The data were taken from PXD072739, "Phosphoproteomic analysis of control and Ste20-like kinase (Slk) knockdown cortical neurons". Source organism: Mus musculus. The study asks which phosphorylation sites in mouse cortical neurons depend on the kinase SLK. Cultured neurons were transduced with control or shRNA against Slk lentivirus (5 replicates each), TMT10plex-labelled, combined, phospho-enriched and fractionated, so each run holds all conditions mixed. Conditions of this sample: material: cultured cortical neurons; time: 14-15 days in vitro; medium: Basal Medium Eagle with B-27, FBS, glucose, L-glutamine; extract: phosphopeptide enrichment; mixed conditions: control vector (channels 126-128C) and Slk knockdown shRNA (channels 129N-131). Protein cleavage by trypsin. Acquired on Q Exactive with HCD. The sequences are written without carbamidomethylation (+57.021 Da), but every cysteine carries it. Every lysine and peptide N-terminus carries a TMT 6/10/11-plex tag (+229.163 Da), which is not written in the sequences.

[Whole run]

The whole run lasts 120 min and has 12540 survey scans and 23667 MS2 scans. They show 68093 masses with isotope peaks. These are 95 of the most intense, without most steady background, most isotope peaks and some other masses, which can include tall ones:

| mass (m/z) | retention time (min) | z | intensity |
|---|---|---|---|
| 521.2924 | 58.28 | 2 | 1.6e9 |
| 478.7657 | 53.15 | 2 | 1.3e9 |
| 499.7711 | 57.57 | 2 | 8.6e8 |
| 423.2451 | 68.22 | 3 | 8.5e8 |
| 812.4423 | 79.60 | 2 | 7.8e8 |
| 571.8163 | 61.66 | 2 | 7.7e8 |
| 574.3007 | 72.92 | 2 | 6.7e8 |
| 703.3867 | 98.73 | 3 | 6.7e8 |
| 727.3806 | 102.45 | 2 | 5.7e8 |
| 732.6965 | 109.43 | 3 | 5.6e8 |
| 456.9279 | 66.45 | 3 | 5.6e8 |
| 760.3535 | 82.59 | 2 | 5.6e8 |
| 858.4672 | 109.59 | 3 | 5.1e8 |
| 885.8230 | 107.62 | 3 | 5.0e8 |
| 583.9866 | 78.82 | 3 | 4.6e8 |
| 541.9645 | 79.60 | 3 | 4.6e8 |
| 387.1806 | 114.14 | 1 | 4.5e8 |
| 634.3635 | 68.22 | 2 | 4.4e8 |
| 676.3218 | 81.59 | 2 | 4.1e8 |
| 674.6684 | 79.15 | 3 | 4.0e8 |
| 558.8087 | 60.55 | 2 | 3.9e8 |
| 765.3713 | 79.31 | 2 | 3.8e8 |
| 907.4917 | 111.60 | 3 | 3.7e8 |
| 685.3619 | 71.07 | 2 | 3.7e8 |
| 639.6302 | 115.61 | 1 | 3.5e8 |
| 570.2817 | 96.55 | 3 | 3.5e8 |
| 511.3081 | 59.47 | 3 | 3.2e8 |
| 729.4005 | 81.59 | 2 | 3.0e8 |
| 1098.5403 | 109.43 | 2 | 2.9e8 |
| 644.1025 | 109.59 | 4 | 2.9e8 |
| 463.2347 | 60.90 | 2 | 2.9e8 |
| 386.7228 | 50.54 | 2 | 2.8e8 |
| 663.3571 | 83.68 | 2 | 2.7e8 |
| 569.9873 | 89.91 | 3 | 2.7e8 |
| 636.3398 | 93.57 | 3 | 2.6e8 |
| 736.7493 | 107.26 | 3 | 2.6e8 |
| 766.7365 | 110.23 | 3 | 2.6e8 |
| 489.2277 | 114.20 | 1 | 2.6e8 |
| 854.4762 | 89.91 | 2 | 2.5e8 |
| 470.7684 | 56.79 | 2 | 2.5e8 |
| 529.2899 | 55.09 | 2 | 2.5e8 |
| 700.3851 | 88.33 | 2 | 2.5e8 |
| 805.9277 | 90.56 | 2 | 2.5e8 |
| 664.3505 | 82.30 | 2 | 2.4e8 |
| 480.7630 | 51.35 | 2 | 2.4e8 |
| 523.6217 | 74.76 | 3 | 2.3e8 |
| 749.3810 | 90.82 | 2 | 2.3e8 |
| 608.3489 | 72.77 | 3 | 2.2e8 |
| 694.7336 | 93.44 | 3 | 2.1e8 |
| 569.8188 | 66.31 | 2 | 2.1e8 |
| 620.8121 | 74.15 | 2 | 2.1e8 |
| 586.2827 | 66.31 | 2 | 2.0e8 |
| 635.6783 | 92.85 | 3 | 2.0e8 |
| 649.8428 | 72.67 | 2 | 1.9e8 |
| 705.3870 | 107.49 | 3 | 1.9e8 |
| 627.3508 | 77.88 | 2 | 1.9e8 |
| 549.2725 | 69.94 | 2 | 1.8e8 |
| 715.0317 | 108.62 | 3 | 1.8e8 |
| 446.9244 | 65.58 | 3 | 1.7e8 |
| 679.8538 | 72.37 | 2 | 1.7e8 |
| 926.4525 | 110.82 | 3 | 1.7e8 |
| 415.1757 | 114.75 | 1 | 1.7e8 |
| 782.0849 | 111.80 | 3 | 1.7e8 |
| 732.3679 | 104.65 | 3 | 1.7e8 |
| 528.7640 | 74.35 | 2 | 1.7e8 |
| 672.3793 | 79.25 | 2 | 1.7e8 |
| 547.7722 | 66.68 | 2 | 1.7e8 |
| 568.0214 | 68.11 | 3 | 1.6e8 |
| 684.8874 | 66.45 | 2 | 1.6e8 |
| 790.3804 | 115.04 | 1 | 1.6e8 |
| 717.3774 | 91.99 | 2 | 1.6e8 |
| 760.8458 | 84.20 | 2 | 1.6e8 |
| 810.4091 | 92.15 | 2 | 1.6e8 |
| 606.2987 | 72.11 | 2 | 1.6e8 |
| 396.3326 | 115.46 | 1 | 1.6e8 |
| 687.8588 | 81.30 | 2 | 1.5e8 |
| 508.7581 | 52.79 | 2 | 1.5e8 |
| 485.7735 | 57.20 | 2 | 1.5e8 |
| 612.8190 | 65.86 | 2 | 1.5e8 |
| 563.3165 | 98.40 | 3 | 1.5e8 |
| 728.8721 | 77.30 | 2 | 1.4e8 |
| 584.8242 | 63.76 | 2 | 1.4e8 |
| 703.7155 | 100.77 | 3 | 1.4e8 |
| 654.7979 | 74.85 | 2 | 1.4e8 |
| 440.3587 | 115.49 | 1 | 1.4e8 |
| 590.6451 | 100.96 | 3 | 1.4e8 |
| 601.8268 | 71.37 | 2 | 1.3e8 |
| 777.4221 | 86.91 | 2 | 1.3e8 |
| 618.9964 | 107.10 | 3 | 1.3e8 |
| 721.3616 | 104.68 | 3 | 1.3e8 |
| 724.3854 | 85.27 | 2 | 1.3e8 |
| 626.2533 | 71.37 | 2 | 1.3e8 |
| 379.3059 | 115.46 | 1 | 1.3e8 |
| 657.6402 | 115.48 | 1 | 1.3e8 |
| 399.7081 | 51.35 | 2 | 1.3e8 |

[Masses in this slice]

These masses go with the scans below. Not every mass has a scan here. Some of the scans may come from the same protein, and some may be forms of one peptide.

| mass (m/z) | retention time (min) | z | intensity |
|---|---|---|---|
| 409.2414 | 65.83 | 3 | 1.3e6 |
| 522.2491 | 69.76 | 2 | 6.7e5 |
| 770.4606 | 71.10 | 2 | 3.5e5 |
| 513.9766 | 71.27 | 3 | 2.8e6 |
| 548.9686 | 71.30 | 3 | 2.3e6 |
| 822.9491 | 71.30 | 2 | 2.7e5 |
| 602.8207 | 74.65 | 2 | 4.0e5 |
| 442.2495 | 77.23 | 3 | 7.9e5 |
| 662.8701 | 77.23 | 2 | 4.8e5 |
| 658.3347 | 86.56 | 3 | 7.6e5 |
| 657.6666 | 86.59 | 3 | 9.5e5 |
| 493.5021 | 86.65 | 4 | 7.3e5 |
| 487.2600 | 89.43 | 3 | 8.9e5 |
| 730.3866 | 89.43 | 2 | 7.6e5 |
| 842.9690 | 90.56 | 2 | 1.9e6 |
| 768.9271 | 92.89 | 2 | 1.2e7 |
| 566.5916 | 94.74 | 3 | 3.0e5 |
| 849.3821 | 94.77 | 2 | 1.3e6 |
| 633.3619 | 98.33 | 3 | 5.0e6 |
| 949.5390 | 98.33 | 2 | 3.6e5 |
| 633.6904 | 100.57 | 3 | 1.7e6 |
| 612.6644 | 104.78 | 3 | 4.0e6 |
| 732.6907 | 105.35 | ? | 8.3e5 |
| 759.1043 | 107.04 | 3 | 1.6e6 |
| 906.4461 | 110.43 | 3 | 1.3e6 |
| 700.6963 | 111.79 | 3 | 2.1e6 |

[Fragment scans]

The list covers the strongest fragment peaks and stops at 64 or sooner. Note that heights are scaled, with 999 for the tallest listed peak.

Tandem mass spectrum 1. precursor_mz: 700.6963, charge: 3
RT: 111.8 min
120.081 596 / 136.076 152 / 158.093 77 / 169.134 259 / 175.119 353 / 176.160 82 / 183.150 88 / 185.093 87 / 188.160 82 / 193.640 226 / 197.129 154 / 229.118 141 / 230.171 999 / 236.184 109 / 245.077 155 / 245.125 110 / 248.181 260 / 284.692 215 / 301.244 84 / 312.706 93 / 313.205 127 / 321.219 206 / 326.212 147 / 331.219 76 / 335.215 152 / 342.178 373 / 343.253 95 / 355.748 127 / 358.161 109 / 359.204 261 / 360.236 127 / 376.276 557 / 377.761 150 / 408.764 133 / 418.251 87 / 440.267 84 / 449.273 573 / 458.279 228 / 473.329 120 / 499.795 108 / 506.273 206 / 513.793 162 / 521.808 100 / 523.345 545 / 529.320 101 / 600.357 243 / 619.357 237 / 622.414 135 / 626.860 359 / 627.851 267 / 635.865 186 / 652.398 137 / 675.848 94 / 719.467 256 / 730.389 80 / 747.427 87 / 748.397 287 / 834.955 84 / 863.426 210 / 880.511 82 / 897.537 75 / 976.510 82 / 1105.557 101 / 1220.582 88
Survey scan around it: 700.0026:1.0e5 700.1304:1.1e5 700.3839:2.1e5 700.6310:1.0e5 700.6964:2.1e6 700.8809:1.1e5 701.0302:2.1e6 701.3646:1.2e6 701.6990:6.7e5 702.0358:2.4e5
Putative peptide: RLS[+79.9663]TIDELDELFPSR
Match probability: 85%
Other contenders: RLST[+79.9663]IDELDELFPSR (confidence 5%)
The peaks do not settle the modification site.
Ion assignments, assuming the first: 230.171 [tag ion]; 120.081 [immonium F]; 449.273 [b6-H3PO4²⁺]; 342.178 [y3-NH3]; 175.119 [y1]; 748.397 [y6]; 627.851 [b9-H3PO4²⁺]; 359.204 [y3]; 619.357 [y5]; 193.640 [b1²⁺]; 284.692 [b3-H3PO4²⁺]; 863.426 [y7]; 506.273 [y4]; 513.793 [b7-H3PO4²⁺]; 335.215 [b4-H3PO4²⁺]; 245.125 [y2-NH3]; 358.161 [internal-IDE]; 1105.557 [y9]; 1220.582 [y10]; 976.510 [y8]; 730.389 [y6-H2O]; 158.093 [y1-NH3]; 897.537 [b6-H3PO4]

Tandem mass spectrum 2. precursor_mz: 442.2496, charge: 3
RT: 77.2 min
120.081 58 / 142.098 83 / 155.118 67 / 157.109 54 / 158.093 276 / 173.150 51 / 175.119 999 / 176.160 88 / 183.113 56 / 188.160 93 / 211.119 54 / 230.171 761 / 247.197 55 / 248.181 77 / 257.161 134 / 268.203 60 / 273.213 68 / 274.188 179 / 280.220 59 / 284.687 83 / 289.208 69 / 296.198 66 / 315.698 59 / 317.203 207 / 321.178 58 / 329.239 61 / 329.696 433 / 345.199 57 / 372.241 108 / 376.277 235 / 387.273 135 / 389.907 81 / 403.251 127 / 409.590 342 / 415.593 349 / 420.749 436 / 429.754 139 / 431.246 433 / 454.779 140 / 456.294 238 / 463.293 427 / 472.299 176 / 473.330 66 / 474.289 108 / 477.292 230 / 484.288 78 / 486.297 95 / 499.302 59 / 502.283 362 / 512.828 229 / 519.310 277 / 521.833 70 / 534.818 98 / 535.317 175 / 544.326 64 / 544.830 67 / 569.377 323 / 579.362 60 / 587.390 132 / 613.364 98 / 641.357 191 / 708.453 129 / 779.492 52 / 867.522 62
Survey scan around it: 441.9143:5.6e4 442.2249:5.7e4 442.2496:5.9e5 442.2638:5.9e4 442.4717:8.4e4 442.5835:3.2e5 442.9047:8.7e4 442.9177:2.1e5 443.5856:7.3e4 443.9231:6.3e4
Putative peptide: SNARLS[+79.9663]LVR
Match probability: 99%
Ion assignments: 175.119 [y1]; 230.171 [tag ion]; 420.749 [b6-H3PO4²⁺]; 329.696 [b4²⁺]; 431.246 [b2]; 502.283 [b3]; 409.590 [p-H3PO4³⁺]; 569.377 [y5-H3PO4]; 158.093 [y1-NH3]; 456.294 [y4-H3PO4]; 477.292 [b7-H3PO4²⁺]; 317.203 [b1]; 641.357 [b4-NH3]; 274.188 [y2]; 387.273 [y3]; 257.161 [y2-NH3]; 403.251 [a2]; 474.289 [a3]; 289.208 [a1]; 157.109 [y1-H2O]

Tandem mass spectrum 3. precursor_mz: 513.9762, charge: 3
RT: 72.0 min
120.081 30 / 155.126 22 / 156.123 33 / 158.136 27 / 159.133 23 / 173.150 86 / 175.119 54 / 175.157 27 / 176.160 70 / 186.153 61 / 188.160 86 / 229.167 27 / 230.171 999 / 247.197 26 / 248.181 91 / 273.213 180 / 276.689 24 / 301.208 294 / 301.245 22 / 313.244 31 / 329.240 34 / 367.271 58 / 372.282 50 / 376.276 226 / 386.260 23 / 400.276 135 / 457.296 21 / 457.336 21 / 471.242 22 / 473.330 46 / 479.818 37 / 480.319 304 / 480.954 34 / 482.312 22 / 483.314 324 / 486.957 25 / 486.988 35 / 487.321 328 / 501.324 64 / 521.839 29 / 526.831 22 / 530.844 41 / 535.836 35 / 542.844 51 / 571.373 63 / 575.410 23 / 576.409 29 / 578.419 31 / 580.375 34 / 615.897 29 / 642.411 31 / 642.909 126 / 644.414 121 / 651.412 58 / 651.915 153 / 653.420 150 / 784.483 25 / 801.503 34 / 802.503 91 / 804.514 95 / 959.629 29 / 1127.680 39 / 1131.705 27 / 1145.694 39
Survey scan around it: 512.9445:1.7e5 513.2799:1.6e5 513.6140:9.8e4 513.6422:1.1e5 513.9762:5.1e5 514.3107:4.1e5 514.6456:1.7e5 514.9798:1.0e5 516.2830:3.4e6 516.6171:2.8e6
Putative peptide: AVT[+79.9663]PEKK
Match probability: 99%
Ion assignments: 230.171 [tag ion]; 483.314 [b3-H3PO4]; 480.319 [y4²⁺]; 301.208 [b1]; 376.276 [y1]; 273.213 [a1]; 400.276 [b2]; 571.373 [y6-H3PO4²⁺]; 367.271 [y2²⁺]; 372.282 [a2]; 521.839 [y5-H3PO4²⁺]; 959.629 [y4]

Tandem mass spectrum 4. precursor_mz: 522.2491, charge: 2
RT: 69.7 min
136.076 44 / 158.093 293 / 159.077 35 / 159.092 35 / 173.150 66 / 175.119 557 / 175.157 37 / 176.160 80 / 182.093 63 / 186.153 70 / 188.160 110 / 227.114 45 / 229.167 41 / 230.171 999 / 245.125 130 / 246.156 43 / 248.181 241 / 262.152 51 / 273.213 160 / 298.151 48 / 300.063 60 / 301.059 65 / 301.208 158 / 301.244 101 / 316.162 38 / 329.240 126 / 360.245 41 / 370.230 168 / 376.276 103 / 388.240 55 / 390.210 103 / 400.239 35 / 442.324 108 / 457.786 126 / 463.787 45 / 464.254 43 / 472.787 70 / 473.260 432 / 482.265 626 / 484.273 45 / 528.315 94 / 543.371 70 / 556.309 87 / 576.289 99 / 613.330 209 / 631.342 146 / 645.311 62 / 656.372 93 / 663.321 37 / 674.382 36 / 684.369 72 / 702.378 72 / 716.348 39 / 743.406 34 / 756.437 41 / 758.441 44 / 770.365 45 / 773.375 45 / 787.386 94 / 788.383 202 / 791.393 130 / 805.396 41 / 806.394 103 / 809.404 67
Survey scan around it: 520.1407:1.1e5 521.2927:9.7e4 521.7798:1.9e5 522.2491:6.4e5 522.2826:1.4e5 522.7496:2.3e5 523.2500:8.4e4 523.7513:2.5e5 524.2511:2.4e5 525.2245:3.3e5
Putative peptide: AS[+79.9663]WGASR
Match probability: 99%
Ion assignments: 230.171 [tag ion]; 175.119 [y1]; 473.260 [p-H3PO4²⁺]; 158.093 [y1-NH3]; 613.330 [b4-H3PO4]; 370.230 [b2-H3PO4]; 273.213 [a1]; 301.208 [b1]; 245.125 [y2-NH3]; 390.210 [y4]; 576.289 [y5]; 556.309 [b3-H3PO4]; 684.369 [b5-H3PO4]; 645.311 [y6-H3PO4]; 262.152 [y2]; 316.162 [y3-NH3]; 159.092 [immonium W]

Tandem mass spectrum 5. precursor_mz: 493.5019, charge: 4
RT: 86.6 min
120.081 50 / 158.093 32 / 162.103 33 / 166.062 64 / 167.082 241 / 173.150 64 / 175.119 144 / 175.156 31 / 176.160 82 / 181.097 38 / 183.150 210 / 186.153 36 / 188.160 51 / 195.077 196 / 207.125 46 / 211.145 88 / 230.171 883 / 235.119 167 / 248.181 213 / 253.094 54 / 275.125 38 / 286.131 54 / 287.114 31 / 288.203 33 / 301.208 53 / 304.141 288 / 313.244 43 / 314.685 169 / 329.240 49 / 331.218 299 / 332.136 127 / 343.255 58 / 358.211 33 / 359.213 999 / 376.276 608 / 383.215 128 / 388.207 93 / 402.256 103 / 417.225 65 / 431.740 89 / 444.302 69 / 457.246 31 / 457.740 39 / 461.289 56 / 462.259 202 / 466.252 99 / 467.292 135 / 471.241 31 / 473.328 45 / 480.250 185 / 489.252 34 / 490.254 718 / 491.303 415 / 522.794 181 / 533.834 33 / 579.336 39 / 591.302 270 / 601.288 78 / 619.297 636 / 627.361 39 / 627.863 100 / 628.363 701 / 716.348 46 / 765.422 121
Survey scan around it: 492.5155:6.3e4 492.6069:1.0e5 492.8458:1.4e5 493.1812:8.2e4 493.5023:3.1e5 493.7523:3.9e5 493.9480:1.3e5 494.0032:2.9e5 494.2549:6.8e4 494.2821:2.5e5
Putative peptide: EMEPLLS[+79.9663]PHHDK
Match probability: 99%
Ion assignments: 359.213 [b1]; 230.171 [tag ion]; 490.254 [b2]; 628.363 [y3]; 619.297 [b3]; 376.276 [y1]; 491.303 [y2]; 331.218 [a1]; 591.302 [a3]; 183.150 [internal-PL-CO]; 462.259 [a2]; 522.794 [y7-H3PO4²⁺]; 314.685 [y3²⁺]; 235.119 [internal-PH]; 383.215 [y4²⁺]; 765.422 [y4]; 627.863 [y9-H3PO4²⁺]; 466.252 [y6-H3PO4²⁺]; 431.740 [y5²⁺]; 211.145 [internal-PL]; 601.288 [b3-H2O]; 253.094 [internal-HD]; 716.348 [b4]; 207.125 [internal-PH-CO]; 579.336 [y8-H3PO4²⁺]; 275.125 [internal-HH]

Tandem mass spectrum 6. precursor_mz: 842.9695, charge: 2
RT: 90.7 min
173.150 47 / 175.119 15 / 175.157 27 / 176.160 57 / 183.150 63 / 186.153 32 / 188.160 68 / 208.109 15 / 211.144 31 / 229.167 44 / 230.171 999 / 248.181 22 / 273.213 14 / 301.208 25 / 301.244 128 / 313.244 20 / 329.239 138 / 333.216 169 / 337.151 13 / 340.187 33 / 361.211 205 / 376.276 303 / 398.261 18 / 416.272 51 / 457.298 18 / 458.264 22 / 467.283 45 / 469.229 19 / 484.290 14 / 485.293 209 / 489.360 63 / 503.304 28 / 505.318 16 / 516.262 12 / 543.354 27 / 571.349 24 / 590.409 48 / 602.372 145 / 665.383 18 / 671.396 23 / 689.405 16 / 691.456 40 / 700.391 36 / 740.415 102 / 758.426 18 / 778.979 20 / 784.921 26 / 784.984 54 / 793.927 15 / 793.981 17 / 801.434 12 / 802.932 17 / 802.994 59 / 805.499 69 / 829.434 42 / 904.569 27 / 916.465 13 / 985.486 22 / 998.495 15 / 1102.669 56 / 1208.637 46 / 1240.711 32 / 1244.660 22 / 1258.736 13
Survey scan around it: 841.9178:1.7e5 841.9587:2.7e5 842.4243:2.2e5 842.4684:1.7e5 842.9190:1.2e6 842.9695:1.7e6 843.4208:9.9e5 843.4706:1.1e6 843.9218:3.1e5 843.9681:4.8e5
Putative peptide: VSS[+79.9663]PTVNTTLK
Match probability: 95%
Ion assignments: 230.171 [tag ion]; 376.276 [y1]; 485.293 [b3-H3PO4]; 329.239 [b1]; 301.244 [a1]; 805.499 [y5]; 489.360 [y2]; 1102.669 [y8]; 416.272 [b2]; 590.409 [y3]; 691.456 [y4]; 904.569 [y6]; 398.261 [b2-H2O]; 793.981 [p-H3PO4²⁺]

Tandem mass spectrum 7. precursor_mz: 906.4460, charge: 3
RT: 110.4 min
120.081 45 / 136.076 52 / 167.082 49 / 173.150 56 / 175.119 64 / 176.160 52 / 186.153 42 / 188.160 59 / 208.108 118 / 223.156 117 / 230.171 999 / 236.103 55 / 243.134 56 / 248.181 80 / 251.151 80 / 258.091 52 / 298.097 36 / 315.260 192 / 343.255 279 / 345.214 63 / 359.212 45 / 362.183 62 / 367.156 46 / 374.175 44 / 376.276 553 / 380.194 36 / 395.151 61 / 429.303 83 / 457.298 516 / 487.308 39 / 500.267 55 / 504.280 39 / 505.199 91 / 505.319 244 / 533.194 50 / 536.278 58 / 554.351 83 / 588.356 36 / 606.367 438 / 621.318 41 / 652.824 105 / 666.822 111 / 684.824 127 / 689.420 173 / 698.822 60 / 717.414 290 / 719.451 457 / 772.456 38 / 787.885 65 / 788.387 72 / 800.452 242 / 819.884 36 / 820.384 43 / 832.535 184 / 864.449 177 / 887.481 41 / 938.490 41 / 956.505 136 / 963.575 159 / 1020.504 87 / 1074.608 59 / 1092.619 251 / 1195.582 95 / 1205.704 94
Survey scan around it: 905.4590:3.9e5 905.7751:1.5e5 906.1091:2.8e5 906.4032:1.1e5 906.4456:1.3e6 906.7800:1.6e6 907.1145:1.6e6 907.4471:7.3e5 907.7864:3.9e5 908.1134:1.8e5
Putative peptide: INPYM[+15.9949]SS[+79.9663]PCHIEMILTEK
Match probability: 75%
Other contenders: INPYM[+15.9949]S[+79.9663]SPCHIEMILTEK (confidence 25%)
The peaks do not settle the modification site.
Ion assignments, assuming the first: 230.171 [tag ion]; 376.276 [y1]; 457.298 [b2]; 719.451 [y4]; 606.367 [y3]; 717.414 [b4]; 343.255 [b1]; 1092.619 [y7]; 505.319 [y2]; 800.452 [b5-CH4SO]; 315.260 [a1]; 832.535 [y5]; 864.449 [b5]; 689.420 [a4]; 963.575 [y6]; 223.156 [internal-HI-CO]; 1205.704 [y8]; 1020.504 [b7-H3PO4]; 554.351 [b3]; 429.303 [a2]; 251.151 [internal-HI]; 362.183 [internal-HIE-H2O]; 395.151 [internal-PCH]; 1074.608 [y7-H2O]; 243.134 [internal-IE]; 136.076 [immonium Y]; 258.091 [internal-PC]; 374.175 [internal-IEM]; 887.481 [b6-CH4SO]; 487.308 [y2-H2O]; 380.194 [internal-HIE]; 298.097 [internal-CH]; 588.356 [y3-H2O]

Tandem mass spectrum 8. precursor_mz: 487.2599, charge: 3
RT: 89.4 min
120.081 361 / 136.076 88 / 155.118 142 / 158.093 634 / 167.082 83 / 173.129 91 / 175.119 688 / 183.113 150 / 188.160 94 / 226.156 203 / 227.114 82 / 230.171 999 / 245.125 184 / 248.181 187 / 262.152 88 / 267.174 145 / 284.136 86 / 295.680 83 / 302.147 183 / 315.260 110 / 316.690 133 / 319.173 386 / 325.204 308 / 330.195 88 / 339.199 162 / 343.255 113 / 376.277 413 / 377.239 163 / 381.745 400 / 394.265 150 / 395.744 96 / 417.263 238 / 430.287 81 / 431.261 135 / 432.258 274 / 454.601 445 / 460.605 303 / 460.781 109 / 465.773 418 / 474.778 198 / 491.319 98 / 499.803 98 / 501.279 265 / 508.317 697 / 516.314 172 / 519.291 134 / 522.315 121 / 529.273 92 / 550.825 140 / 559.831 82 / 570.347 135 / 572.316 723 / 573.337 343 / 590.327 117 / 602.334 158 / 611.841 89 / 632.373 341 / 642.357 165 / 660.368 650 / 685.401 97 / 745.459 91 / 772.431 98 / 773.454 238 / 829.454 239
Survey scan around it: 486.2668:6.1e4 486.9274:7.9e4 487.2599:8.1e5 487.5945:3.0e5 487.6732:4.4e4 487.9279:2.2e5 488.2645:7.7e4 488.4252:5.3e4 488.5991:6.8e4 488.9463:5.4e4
Putative peptide: FRGSLAS[+79.9663]LGSR
Match probability: 99%
Ion assignments: 230.171 [tag ion]; 572.316 [y6-H3PO4]; 175.119 [y1]; 660.368 [b4-NH3]; 158.093 [y1-NH3]; 454.601 [p-H3PO4³⁺]; 465.773 [b7-H3PO4²⁺]; 319.173 [y3]; 120.081 [immonium F]; 573.337 [b3-NH3]; 432.258 [y4]; 501.279 [y5-H3PO4]; 829.454 [y9-H3PO4]; 773.454 [b5-NH3]; 245.125 [y2-NH3]; 302.147 [y3-NH3]; 516.314 [b2-NH3]; 377.239 [b1]; 339.199 [b4²⁺]; 267.174 [b2²⁺]; 550.825 [b9-H3PO4²⁺]; 431.261 [b6²⁺]; 522.315 [b8-H3PO4²⁺]; 772.431 [y8-H3PO4]; 685.401 [y7-H3PO4]; 395.744 [b5²⁺]; 262.152 [y2]; 330.195 [b4-H2O²⁺]

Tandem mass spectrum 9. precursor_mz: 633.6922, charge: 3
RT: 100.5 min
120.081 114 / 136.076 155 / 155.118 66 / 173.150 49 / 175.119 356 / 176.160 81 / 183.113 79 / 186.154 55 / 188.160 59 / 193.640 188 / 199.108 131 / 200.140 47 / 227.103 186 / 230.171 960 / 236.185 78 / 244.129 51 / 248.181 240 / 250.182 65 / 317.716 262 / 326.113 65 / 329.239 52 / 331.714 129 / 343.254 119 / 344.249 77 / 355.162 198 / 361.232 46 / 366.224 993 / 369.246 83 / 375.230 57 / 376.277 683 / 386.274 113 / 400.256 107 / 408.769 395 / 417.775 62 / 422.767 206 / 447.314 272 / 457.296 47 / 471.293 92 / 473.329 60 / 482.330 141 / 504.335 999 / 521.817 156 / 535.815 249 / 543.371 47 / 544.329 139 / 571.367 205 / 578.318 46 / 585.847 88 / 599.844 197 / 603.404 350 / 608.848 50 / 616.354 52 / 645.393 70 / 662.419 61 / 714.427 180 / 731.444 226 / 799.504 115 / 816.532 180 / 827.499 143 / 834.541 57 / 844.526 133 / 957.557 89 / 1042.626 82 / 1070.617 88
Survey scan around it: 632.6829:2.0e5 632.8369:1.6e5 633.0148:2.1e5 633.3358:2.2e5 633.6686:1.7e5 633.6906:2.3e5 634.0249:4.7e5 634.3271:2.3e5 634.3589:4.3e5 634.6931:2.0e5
Putative peptide: RLYS[+79.9663]LPQ[+0.9840]QVGAK
Match probability: 90%
Ion assignments: 504.335 [y3]; 366.224 [b4-H3PO4²⁺]; 230.171 [tag ion]; 376.277 [y1]; 603.404 [y4]; 447.314 [y2]; 731.444 [b4-H3PO4]; 422.767 [b5-H3PO4²⁺]; 355.162 [internal-PQ[+0.9840]Q]; 599.844 [b8-H3PO4²⁺]; 193.640 [b1²⁺]; 227.103 [internal-PQ[+0.9840]]; 136.076 [immonium Y]; 482.330 [b2-NH3]; 844.526 [b5-H3PO4]; 199.108 [internal-PQ[+0.9840]-CO]; 331.714 [b3²⁺]; 386.274 [b1]; 471.293 [b6-H3PO4²⁺]; 957.557 [y7]; 1070.617 [b7-H3PO4]; 645.393 [b3-NH3]; 250.182 [b2²⁺]; 662.419 [b3]

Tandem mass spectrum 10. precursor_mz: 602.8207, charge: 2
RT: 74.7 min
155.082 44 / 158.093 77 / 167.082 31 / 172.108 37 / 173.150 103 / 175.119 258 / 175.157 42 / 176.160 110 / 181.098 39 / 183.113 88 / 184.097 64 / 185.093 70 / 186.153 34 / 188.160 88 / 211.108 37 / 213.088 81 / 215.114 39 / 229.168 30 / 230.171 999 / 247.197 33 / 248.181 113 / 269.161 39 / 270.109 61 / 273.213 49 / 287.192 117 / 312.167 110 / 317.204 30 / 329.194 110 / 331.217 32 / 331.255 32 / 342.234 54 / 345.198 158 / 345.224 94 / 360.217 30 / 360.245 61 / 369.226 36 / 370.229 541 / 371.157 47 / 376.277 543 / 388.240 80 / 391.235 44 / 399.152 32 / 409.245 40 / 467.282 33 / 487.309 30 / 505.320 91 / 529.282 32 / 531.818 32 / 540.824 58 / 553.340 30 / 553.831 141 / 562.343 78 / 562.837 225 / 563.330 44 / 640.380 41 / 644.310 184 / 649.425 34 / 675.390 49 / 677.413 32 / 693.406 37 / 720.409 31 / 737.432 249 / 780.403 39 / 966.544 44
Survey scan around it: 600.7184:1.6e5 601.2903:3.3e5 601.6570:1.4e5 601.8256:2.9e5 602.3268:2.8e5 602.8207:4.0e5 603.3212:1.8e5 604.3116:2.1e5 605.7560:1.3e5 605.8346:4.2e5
Putative peptide: GT[+79.9663]PPLTPGR
Match probability: 90%
Ion assignments: 230.171 [tag ion]; 370.229 [b2-H3PO4]; 175.119 [y1]; 737.432 [y7]; 553.831 [p-H3PO4²⁺]; 287.192 [b1]; 329.194 [y3]; 312.167 [y3-NH3]; 158.093 [y1-NH3]; 640.380 [y6]; 409.245 [internal-PPLT]; 215.114 [y2-NH3]; 467.282 [b3-H3PO4]; 677.413 [b5-H3PO4]; 720.409 [y7-NH3]; 360.217 [y7-H2O²⁺]

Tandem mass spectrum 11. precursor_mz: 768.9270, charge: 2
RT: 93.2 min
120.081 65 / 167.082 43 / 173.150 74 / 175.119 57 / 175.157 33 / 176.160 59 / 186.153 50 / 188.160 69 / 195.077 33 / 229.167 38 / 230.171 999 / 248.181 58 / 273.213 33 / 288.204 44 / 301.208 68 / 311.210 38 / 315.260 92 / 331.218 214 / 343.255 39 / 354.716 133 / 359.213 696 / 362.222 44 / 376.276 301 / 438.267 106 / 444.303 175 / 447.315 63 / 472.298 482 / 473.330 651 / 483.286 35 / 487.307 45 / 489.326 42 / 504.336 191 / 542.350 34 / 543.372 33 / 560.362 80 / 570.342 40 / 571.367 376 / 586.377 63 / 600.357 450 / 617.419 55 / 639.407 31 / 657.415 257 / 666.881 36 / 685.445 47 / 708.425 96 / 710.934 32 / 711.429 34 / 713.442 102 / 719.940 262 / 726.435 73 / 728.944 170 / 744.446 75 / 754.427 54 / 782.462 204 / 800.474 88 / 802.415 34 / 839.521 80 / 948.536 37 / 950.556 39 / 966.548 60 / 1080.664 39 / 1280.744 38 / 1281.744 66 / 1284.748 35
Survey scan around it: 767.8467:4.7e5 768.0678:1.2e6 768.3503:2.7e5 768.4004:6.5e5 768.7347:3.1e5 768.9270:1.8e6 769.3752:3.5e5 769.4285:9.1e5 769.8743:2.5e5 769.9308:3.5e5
Putative peptide: no confident match

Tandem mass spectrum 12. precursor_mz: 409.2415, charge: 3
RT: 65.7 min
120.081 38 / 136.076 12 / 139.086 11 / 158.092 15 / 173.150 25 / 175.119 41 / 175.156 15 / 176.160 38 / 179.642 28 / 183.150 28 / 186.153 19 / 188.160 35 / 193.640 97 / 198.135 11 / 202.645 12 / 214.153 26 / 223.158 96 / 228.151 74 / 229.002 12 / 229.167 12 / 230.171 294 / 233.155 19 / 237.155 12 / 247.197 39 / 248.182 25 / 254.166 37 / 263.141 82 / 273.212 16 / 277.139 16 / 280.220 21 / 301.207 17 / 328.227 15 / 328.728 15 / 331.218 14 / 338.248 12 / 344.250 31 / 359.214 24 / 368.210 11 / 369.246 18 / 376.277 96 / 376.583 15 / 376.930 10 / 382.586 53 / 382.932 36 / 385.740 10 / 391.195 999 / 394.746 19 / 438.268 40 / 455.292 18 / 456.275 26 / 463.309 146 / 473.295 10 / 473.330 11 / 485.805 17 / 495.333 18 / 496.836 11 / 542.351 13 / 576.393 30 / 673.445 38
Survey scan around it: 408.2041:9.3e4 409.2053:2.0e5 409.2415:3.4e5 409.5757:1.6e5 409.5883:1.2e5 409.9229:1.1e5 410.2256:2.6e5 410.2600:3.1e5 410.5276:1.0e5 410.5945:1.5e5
Putative peptide: unknown

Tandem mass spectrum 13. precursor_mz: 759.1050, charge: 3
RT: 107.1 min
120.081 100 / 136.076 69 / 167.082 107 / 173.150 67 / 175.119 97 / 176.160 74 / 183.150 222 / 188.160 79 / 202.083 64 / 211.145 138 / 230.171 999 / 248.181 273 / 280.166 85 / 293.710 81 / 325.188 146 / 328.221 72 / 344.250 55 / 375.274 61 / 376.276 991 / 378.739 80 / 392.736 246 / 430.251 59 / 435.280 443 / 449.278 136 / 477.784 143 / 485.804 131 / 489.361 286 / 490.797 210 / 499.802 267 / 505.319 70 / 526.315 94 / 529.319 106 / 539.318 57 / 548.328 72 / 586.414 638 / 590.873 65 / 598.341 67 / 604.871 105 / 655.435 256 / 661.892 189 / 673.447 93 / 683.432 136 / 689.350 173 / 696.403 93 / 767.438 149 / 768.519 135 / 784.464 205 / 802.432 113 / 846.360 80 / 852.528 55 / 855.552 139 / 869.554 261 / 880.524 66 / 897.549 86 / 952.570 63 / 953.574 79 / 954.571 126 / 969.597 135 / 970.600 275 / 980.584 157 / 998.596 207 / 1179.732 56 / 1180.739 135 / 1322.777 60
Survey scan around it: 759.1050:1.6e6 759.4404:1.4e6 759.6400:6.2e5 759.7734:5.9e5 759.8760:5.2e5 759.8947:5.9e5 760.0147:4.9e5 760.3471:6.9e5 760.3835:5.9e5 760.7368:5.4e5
Putative peptide: RGLNGGITPLNSIS[+79.9663]PLK
Match probability: 85%
Other contenders: RGLNGGITPLNS[+79.9663]ISPLK (confidence 10%)
The peaks do not settle the modification site.
Ion assignments, assuming the first: 230.171 [tag ion]; 376.276 [y1]; 586.414 [y3]; 489.361 [y2]; 970.600 [a8]; 499.802 [b8²⁺]; 869.554 [a7]; 655.435 [y4-H3PO4]; 392.736 [b6²⁺]; 183.150 [internal-PL-CO]; 490.797 [b8-H2O²⁺]; 998.596 [b8]; 784.464 [b6]; 661.892 [b11²⁺]; 980.584 [b8-H2O]; 767.438 [b6-NH3]; 325.188 [internal-PLN]; 855.552 [y6-H3PO4]; 211.145 [internal-PL]; 449.278 [b7²⁺]; 969.597 [y7-H3PO4]; 768.519 [y5-H3PO4]; 604.871 [b10²⁺]; 696.403 [b12-H2O²⁺]; 897.549 [b7]; 293.710 [y3²⁺]; 328.221 [y4-H3PO4²⁺]; 548.328 [b9²⁺]; 880.524 [b7-NH3]; 202.083 [internal-NS]; 1322.777 [b11]; 539.318 [b9-H2O²⁺]; 1179.732 [y9-H3PO4]

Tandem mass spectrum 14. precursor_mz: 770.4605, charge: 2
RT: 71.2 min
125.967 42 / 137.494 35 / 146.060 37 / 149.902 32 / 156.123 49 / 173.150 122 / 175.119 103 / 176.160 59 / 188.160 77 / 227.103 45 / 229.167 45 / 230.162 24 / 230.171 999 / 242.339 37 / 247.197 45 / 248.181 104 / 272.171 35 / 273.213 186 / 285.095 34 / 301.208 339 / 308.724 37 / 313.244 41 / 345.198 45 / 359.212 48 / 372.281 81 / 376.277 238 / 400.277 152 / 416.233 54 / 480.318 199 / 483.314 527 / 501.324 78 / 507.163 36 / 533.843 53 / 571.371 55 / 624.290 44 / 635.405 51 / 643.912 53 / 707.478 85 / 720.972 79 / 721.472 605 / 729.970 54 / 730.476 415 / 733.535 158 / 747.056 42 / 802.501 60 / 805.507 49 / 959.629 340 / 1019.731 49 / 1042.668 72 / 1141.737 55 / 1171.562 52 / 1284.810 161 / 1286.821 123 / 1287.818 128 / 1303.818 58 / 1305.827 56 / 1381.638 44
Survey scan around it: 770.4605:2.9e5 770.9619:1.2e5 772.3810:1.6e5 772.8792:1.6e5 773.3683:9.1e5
Same neutral mass as scan 3, at another charge. The peaks in common include scan 3's b1, b2, y1, y4 and y4²⁺.
Putative peptide: AVT[+79.9663]PEKK
Match probability: 98%
Ion assignments: 230.171 [tag ion]; 721.472 [p-H3PO4²⁺]; 483.314 [b3-H3PO4]; 959.629 [y4]; 301.208 [b1]; 376.277 [y1]; 480.318 [y4²⁺]; 273.213 [a1]; 733.535 [y2]; 400.277 [b2]; 372.281 [a2]; 1042.668 [y5-H3PO4]; 571.371 [y6-H3PO4²⁺]; 1141.737 [y6-H3PO4]; 533.843 [b6-H3PO4²⁺]; 227.103 [internal-PE]

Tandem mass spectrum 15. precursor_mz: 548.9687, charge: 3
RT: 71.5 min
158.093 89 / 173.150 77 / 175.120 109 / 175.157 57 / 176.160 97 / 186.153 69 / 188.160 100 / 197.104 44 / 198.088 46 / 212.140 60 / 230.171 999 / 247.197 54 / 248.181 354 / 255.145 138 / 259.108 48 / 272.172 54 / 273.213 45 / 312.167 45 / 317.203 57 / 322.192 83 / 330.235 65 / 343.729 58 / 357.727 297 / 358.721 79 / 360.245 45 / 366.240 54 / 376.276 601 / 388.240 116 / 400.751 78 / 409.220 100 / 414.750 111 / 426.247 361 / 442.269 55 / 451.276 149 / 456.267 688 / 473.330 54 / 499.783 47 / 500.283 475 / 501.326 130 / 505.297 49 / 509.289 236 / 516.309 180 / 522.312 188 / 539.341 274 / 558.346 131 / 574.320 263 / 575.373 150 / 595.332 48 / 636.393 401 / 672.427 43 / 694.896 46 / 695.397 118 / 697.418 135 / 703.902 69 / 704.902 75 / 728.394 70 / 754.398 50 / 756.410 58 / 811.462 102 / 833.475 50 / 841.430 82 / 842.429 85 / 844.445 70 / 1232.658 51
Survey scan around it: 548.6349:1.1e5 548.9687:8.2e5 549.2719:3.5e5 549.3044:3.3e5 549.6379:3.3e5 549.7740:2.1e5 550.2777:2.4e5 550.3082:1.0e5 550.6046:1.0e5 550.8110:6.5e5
Putative peptide: GTLGRNT[+79.9663]PYK
Match probability: 99%
Ion assignments: 230.171 [tag ion]; 456.267 [b7-H3PO4²⁺]; 376.276 [y1]; 636.393 [y3]; 357.727 [b5²⁺]; 539.341 [y2]; 522.312 [y2-NH3]; 516.309 [p-H3PO4³⁺]; 697.418 [b5-NH3]; 558.346 [b4]; 501.326 [b3]; 388.240 [b2]; 414.750 [b6²⁺]; 811.462 [b6-NH3]; 473.330 [a3]; 833.475 [y5-H3PO4]; 360.245 [a2]

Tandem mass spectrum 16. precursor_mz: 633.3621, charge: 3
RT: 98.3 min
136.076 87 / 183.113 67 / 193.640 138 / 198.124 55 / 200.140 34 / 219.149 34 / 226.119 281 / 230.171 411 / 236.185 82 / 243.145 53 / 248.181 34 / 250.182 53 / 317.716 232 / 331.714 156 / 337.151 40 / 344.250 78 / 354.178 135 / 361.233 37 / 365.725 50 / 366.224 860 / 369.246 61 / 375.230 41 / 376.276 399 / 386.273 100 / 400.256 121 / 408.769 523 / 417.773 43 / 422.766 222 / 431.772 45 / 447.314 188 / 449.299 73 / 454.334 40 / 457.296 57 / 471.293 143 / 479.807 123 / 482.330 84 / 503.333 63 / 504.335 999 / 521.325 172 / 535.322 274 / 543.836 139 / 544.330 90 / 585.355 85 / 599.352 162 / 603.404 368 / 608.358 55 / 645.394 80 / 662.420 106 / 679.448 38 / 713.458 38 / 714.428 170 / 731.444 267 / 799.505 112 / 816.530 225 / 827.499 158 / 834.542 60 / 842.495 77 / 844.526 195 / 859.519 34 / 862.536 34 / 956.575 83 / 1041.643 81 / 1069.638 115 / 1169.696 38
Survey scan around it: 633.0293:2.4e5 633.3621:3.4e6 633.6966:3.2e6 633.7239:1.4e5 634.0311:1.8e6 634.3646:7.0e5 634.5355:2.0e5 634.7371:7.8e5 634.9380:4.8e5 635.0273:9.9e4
Relative to scan 9, this peptide measures about 0.99 Da lighter. The peaks in common include scan 9's b1²⁺, b2²⁺, b3, b3²⁺, y1, y2, y3 and y4. Shifted by that mass: scan 9's y7 to 956.575.
Putative peptide: RLYS[+79.9663]LPQQVGAK
Match probability: 99%
Ion assignments: 504.335 [y3]; 366.224 [b4-H3PO4²⁺]; 230.171 [tag ion]; 376.276 [y1]; 603.404 [y4]; 226.119 [internal-PQ]; 731.444 [b4-H3PO4]; 422.766 [b5-H3PO4²⁺]; 844.526 [b5-H3PO4]; 447.314 [y2]; 599.352 [b8-H3PO4²⁺]; 331.714 [b3²⁺]; 471.293 [b6-H3PO4²⁺]; 193.640 [b1²⁺]; 354.178 [internal-PQQ]; 662.420 [b3]; 386.273 [b1]; 136.076 [immonium Y]; 482.330 [b2-NH3]; 956.575 [y7]; 645.394 [b3-NH3]; 842.495 [y6-NH3]; 198.124 [internal-PQ-CO]; 250.182 [b2²⁺]; 859.519 [y6]

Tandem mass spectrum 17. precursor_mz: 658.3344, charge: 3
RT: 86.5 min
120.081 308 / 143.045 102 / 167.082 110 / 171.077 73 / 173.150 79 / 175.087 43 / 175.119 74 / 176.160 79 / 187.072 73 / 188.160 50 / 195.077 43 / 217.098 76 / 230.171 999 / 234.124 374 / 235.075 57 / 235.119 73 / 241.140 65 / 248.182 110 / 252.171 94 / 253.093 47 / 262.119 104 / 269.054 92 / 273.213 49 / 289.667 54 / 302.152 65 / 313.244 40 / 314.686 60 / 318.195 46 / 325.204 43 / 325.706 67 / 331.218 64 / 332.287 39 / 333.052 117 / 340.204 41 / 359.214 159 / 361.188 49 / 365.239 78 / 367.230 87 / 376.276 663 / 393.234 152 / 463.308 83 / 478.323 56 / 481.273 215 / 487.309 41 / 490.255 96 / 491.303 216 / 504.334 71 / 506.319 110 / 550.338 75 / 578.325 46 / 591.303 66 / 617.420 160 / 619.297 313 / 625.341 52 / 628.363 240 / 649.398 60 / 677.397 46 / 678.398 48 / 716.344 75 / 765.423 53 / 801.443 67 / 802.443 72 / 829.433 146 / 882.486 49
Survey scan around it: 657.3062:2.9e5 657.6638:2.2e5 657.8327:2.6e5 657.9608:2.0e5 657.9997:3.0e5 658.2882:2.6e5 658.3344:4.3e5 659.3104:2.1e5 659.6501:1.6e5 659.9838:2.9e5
Putative peptide: EMEPLLS[+79.9663]PHHDK at M+2
Match probability: 99%
Ion assignments: 230.171 [tag ion]; 376.276 [y1]; 619.297 [b3]; 628.363 [y3]; 491.303 [y2]; 359.214 [b1]; 829.433 [b5]; 490.255 [b2]; 716.344 [b4]; 802.443 [a5 iso1]; 801.443 [a5]; 591.303 [a3]; 331.218 [a1]; 314.686 [y3²⁺]; 765.423 [y4]

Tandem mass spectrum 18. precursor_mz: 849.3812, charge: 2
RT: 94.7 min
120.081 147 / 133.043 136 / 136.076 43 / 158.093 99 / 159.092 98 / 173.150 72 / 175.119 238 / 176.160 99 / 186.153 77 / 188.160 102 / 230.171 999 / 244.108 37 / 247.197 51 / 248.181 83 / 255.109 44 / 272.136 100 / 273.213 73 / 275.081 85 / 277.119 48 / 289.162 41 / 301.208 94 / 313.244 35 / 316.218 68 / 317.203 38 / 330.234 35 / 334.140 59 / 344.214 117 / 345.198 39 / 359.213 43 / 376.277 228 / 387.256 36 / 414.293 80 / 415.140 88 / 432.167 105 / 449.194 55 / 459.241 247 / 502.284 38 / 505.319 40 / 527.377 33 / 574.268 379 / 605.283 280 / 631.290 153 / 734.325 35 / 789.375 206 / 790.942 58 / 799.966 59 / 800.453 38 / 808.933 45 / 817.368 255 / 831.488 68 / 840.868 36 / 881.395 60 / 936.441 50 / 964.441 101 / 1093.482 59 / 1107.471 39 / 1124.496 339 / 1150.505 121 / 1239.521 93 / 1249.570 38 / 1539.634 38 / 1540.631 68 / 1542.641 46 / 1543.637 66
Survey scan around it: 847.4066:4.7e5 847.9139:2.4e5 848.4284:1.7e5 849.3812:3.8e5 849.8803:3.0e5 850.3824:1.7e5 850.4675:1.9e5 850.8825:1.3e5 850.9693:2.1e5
Putative peptide: NDDGWFEGVCNR
Match probability: 99%
Ion assignments: 230.171 [tag ion]; 574.268 [b3]; 1124.496 [y9]; 605.283 [y5]; 817.368 [b5]; 459.241 [b2]; 175.119 [y1]; 789.375 [a5]; 631.290 [b4]; 120.081 [immonium F]; 133.043 [immonium C(cam)]; 1150.505 [b8]; 344.214 [b1]; 432.167 [y3-NH3]; 964.441 [b6]; 272.136 [y2-NH3]; 158.093 [y1-NH3]; 159.092 [immonium W]; 1239.521 [y10]; 275.081 [internal-CN]; 316.218 [a1]; 881.395 [y7]; 1093.482 [b7]; 334.140 [internal-FEG]; 449.194 [y3]; 936.441 [a6]; 277.119 [internal-FE]; 289.162 [y2]; 1107.471 [y9-NH3]; 1249.570 [b9]; 244.108 [internal-GW]; 840.868 [p-NH3²⁺]; 734.325 [y6]

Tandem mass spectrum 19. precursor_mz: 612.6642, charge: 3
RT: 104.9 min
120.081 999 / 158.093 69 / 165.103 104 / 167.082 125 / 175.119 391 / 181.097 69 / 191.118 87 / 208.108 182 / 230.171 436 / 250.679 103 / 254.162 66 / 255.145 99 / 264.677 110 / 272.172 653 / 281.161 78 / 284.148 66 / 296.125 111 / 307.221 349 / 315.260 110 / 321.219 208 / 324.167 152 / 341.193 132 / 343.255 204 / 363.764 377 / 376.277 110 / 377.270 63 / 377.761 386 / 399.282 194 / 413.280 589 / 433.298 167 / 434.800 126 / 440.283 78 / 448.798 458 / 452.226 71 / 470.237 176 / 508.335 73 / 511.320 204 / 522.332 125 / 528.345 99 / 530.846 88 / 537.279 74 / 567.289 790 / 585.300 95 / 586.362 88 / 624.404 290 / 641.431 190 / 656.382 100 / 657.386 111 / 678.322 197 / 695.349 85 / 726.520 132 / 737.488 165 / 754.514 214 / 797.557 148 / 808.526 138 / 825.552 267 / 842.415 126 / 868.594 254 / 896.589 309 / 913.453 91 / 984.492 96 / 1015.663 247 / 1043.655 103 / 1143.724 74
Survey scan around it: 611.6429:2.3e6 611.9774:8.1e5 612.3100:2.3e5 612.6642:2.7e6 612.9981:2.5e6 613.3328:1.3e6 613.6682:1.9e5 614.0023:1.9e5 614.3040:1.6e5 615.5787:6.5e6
Putative peptide: RAALLAAFQPES[+79.9663]PR
Match probability: 99%
Ion assignments: 120.081 [immonium F]; 567.289 [y5-H3PO4]; 272.172 [y2]; 413.280 [b6²⁺]; 448.798 [b7²⁺]; 230.171 [tag ion]; 175.119 [y1]; 377.761 [b5²⁺]; 896.589 [b7]; 624.404 [b4-NH3]; 825.552 [b6]; 868.594 [a7]; 1015.663 [a8]; 754.514 [b5]; 321.219 [b4²⁺]; 511.320 [b3-NH3]; 641.431 [b4]; 470.237 [y4-H3PO4]; 737.488 [b5-NH3]; 797.557 [a6]; 808.526 [b6-NH3]; 341.193 [y3-H3PO4]; 726.520 [a5]; 842.415 [y7-H3PO4]; 522.332 [b8²⁺]; 264.677 [b3²⁺]; 1043.655 [b8]; 255.145 [y2-NH3]; 528.345 [b3]; 984.492 [y9-H3PO4]; 913.453 [y8-H3PO4]; 586.362 [b9²⁺]; 695.349 [y6-H3PO4]; 440.283 [b2-NH3]; 158.093 [y1-NH3]; 254.162 [y2-H2O]; 284.148 [y5-H3PO4²⁺]

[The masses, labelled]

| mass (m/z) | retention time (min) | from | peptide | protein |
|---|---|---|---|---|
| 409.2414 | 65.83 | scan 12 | no label | - |
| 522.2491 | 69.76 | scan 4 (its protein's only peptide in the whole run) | AS[+79.9663]WGASR | Cdc42ep1 (rests on one peptide) |
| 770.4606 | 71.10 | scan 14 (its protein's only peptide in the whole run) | AVT[+79.9663]PEKK | Pnma8b (rests on one peptide) |
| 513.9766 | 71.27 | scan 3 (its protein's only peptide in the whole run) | AVT[+79.9663]PEKK | Pnma8b (rests on one peptide) |
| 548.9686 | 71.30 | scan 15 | GTLGRNT[+79.9663]PYK | Abi1 |
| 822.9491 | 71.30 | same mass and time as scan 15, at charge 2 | GTLGRNT[+79.9663]PYK | Abi1 |
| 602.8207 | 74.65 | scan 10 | GT[+79.9663]PPLTPGR | Hcn4 |
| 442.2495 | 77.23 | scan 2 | SNARLS[+79.9663]LVR | Dop1b |
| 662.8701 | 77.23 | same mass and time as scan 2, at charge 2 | SNARLS[+79.9663]LVR | Dop1b |
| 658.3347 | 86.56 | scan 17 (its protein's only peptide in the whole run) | EMEPLLS[+79.9663]PHHDK at M+2 | Setd2 (rests on one peptide) |
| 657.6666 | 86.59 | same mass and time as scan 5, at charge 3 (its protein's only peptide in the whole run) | EMEPLLS[+79.9663]PHHDK | Setd2 (rests on one peptide) |
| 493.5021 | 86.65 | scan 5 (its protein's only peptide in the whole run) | EMEPLLS[+79.9663]PHHDK | Setd2 (rests on one peptide) |
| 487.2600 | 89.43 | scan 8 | FRGSLAS[+79.9663]LGSR | Hcn4 |
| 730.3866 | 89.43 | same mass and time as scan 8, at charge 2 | FRGSLAS[+79.9663]LGSR | Hcn4 |
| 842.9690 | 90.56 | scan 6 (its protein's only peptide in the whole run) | VSS[+79.9663]PTVNTTLK | Klc4 (rests on one peptide) |
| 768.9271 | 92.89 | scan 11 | no label | - |
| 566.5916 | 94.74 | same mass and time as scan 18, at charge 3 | NDDGWFEGVCNR | Abi1 |
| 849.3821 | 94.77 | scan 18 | NDDGWFEGVCNR | Abi1 |
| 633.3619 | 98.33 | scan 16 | RLYS[+79.9663]LPQQVGAK | Hcn4 |
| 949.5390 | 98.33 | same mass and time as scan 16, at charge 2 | RLYS[+79.9663]LPQQVGAK | Hcn4 |
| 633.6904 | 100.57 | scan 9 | RLYS[+79.9663]LPQ[+0.9840]QVGAK | Hcn4 |
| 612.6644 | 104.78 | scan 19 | RAALLAAFQPES[+79.9663]PR | Dop1b |
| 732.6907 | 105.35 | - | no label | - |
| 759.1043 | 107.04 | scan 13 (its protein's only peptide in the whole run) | RGLNGGITPLNSIS[+79.9663]PLK (site uncertain) | Cpeb4 (rests on one peptide) |
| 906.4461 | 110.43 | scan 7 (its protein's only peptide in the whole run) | INPYM[+15.9949]SS[+79.9663]PCHIEMILTEK (site uncertain) | Rpl17 (rests on one peptide) |
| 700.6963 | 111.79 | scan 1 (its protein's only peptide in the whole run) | RLS[+79.9663]TIDELDELFPSR (site uncertain) | Slitrk4 (rests on one peptide) |

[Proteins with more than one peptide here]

- Scans 2 and 19: 2 peptides of Protein DOP1B (Dop1b, Q3UHQ6). These scans cover residues 1156-1178 of its 2295 residues.
- Scans 8, 9, 10 and 16: 3 peptides of Potassium/sodium hyperpolarization-activated cyclic nucleotide-gated channel 4 (Hcn4, O70507). These scans cover residues 11-22, 96-106 and 1070-1078 of its 1201 residues.
- Scans 15 and 18: 2 peptides of Abl interactor 1 (Abi1, Q8CBW3). These scans cover residues 190-199 and 452-463 of its 481 residues.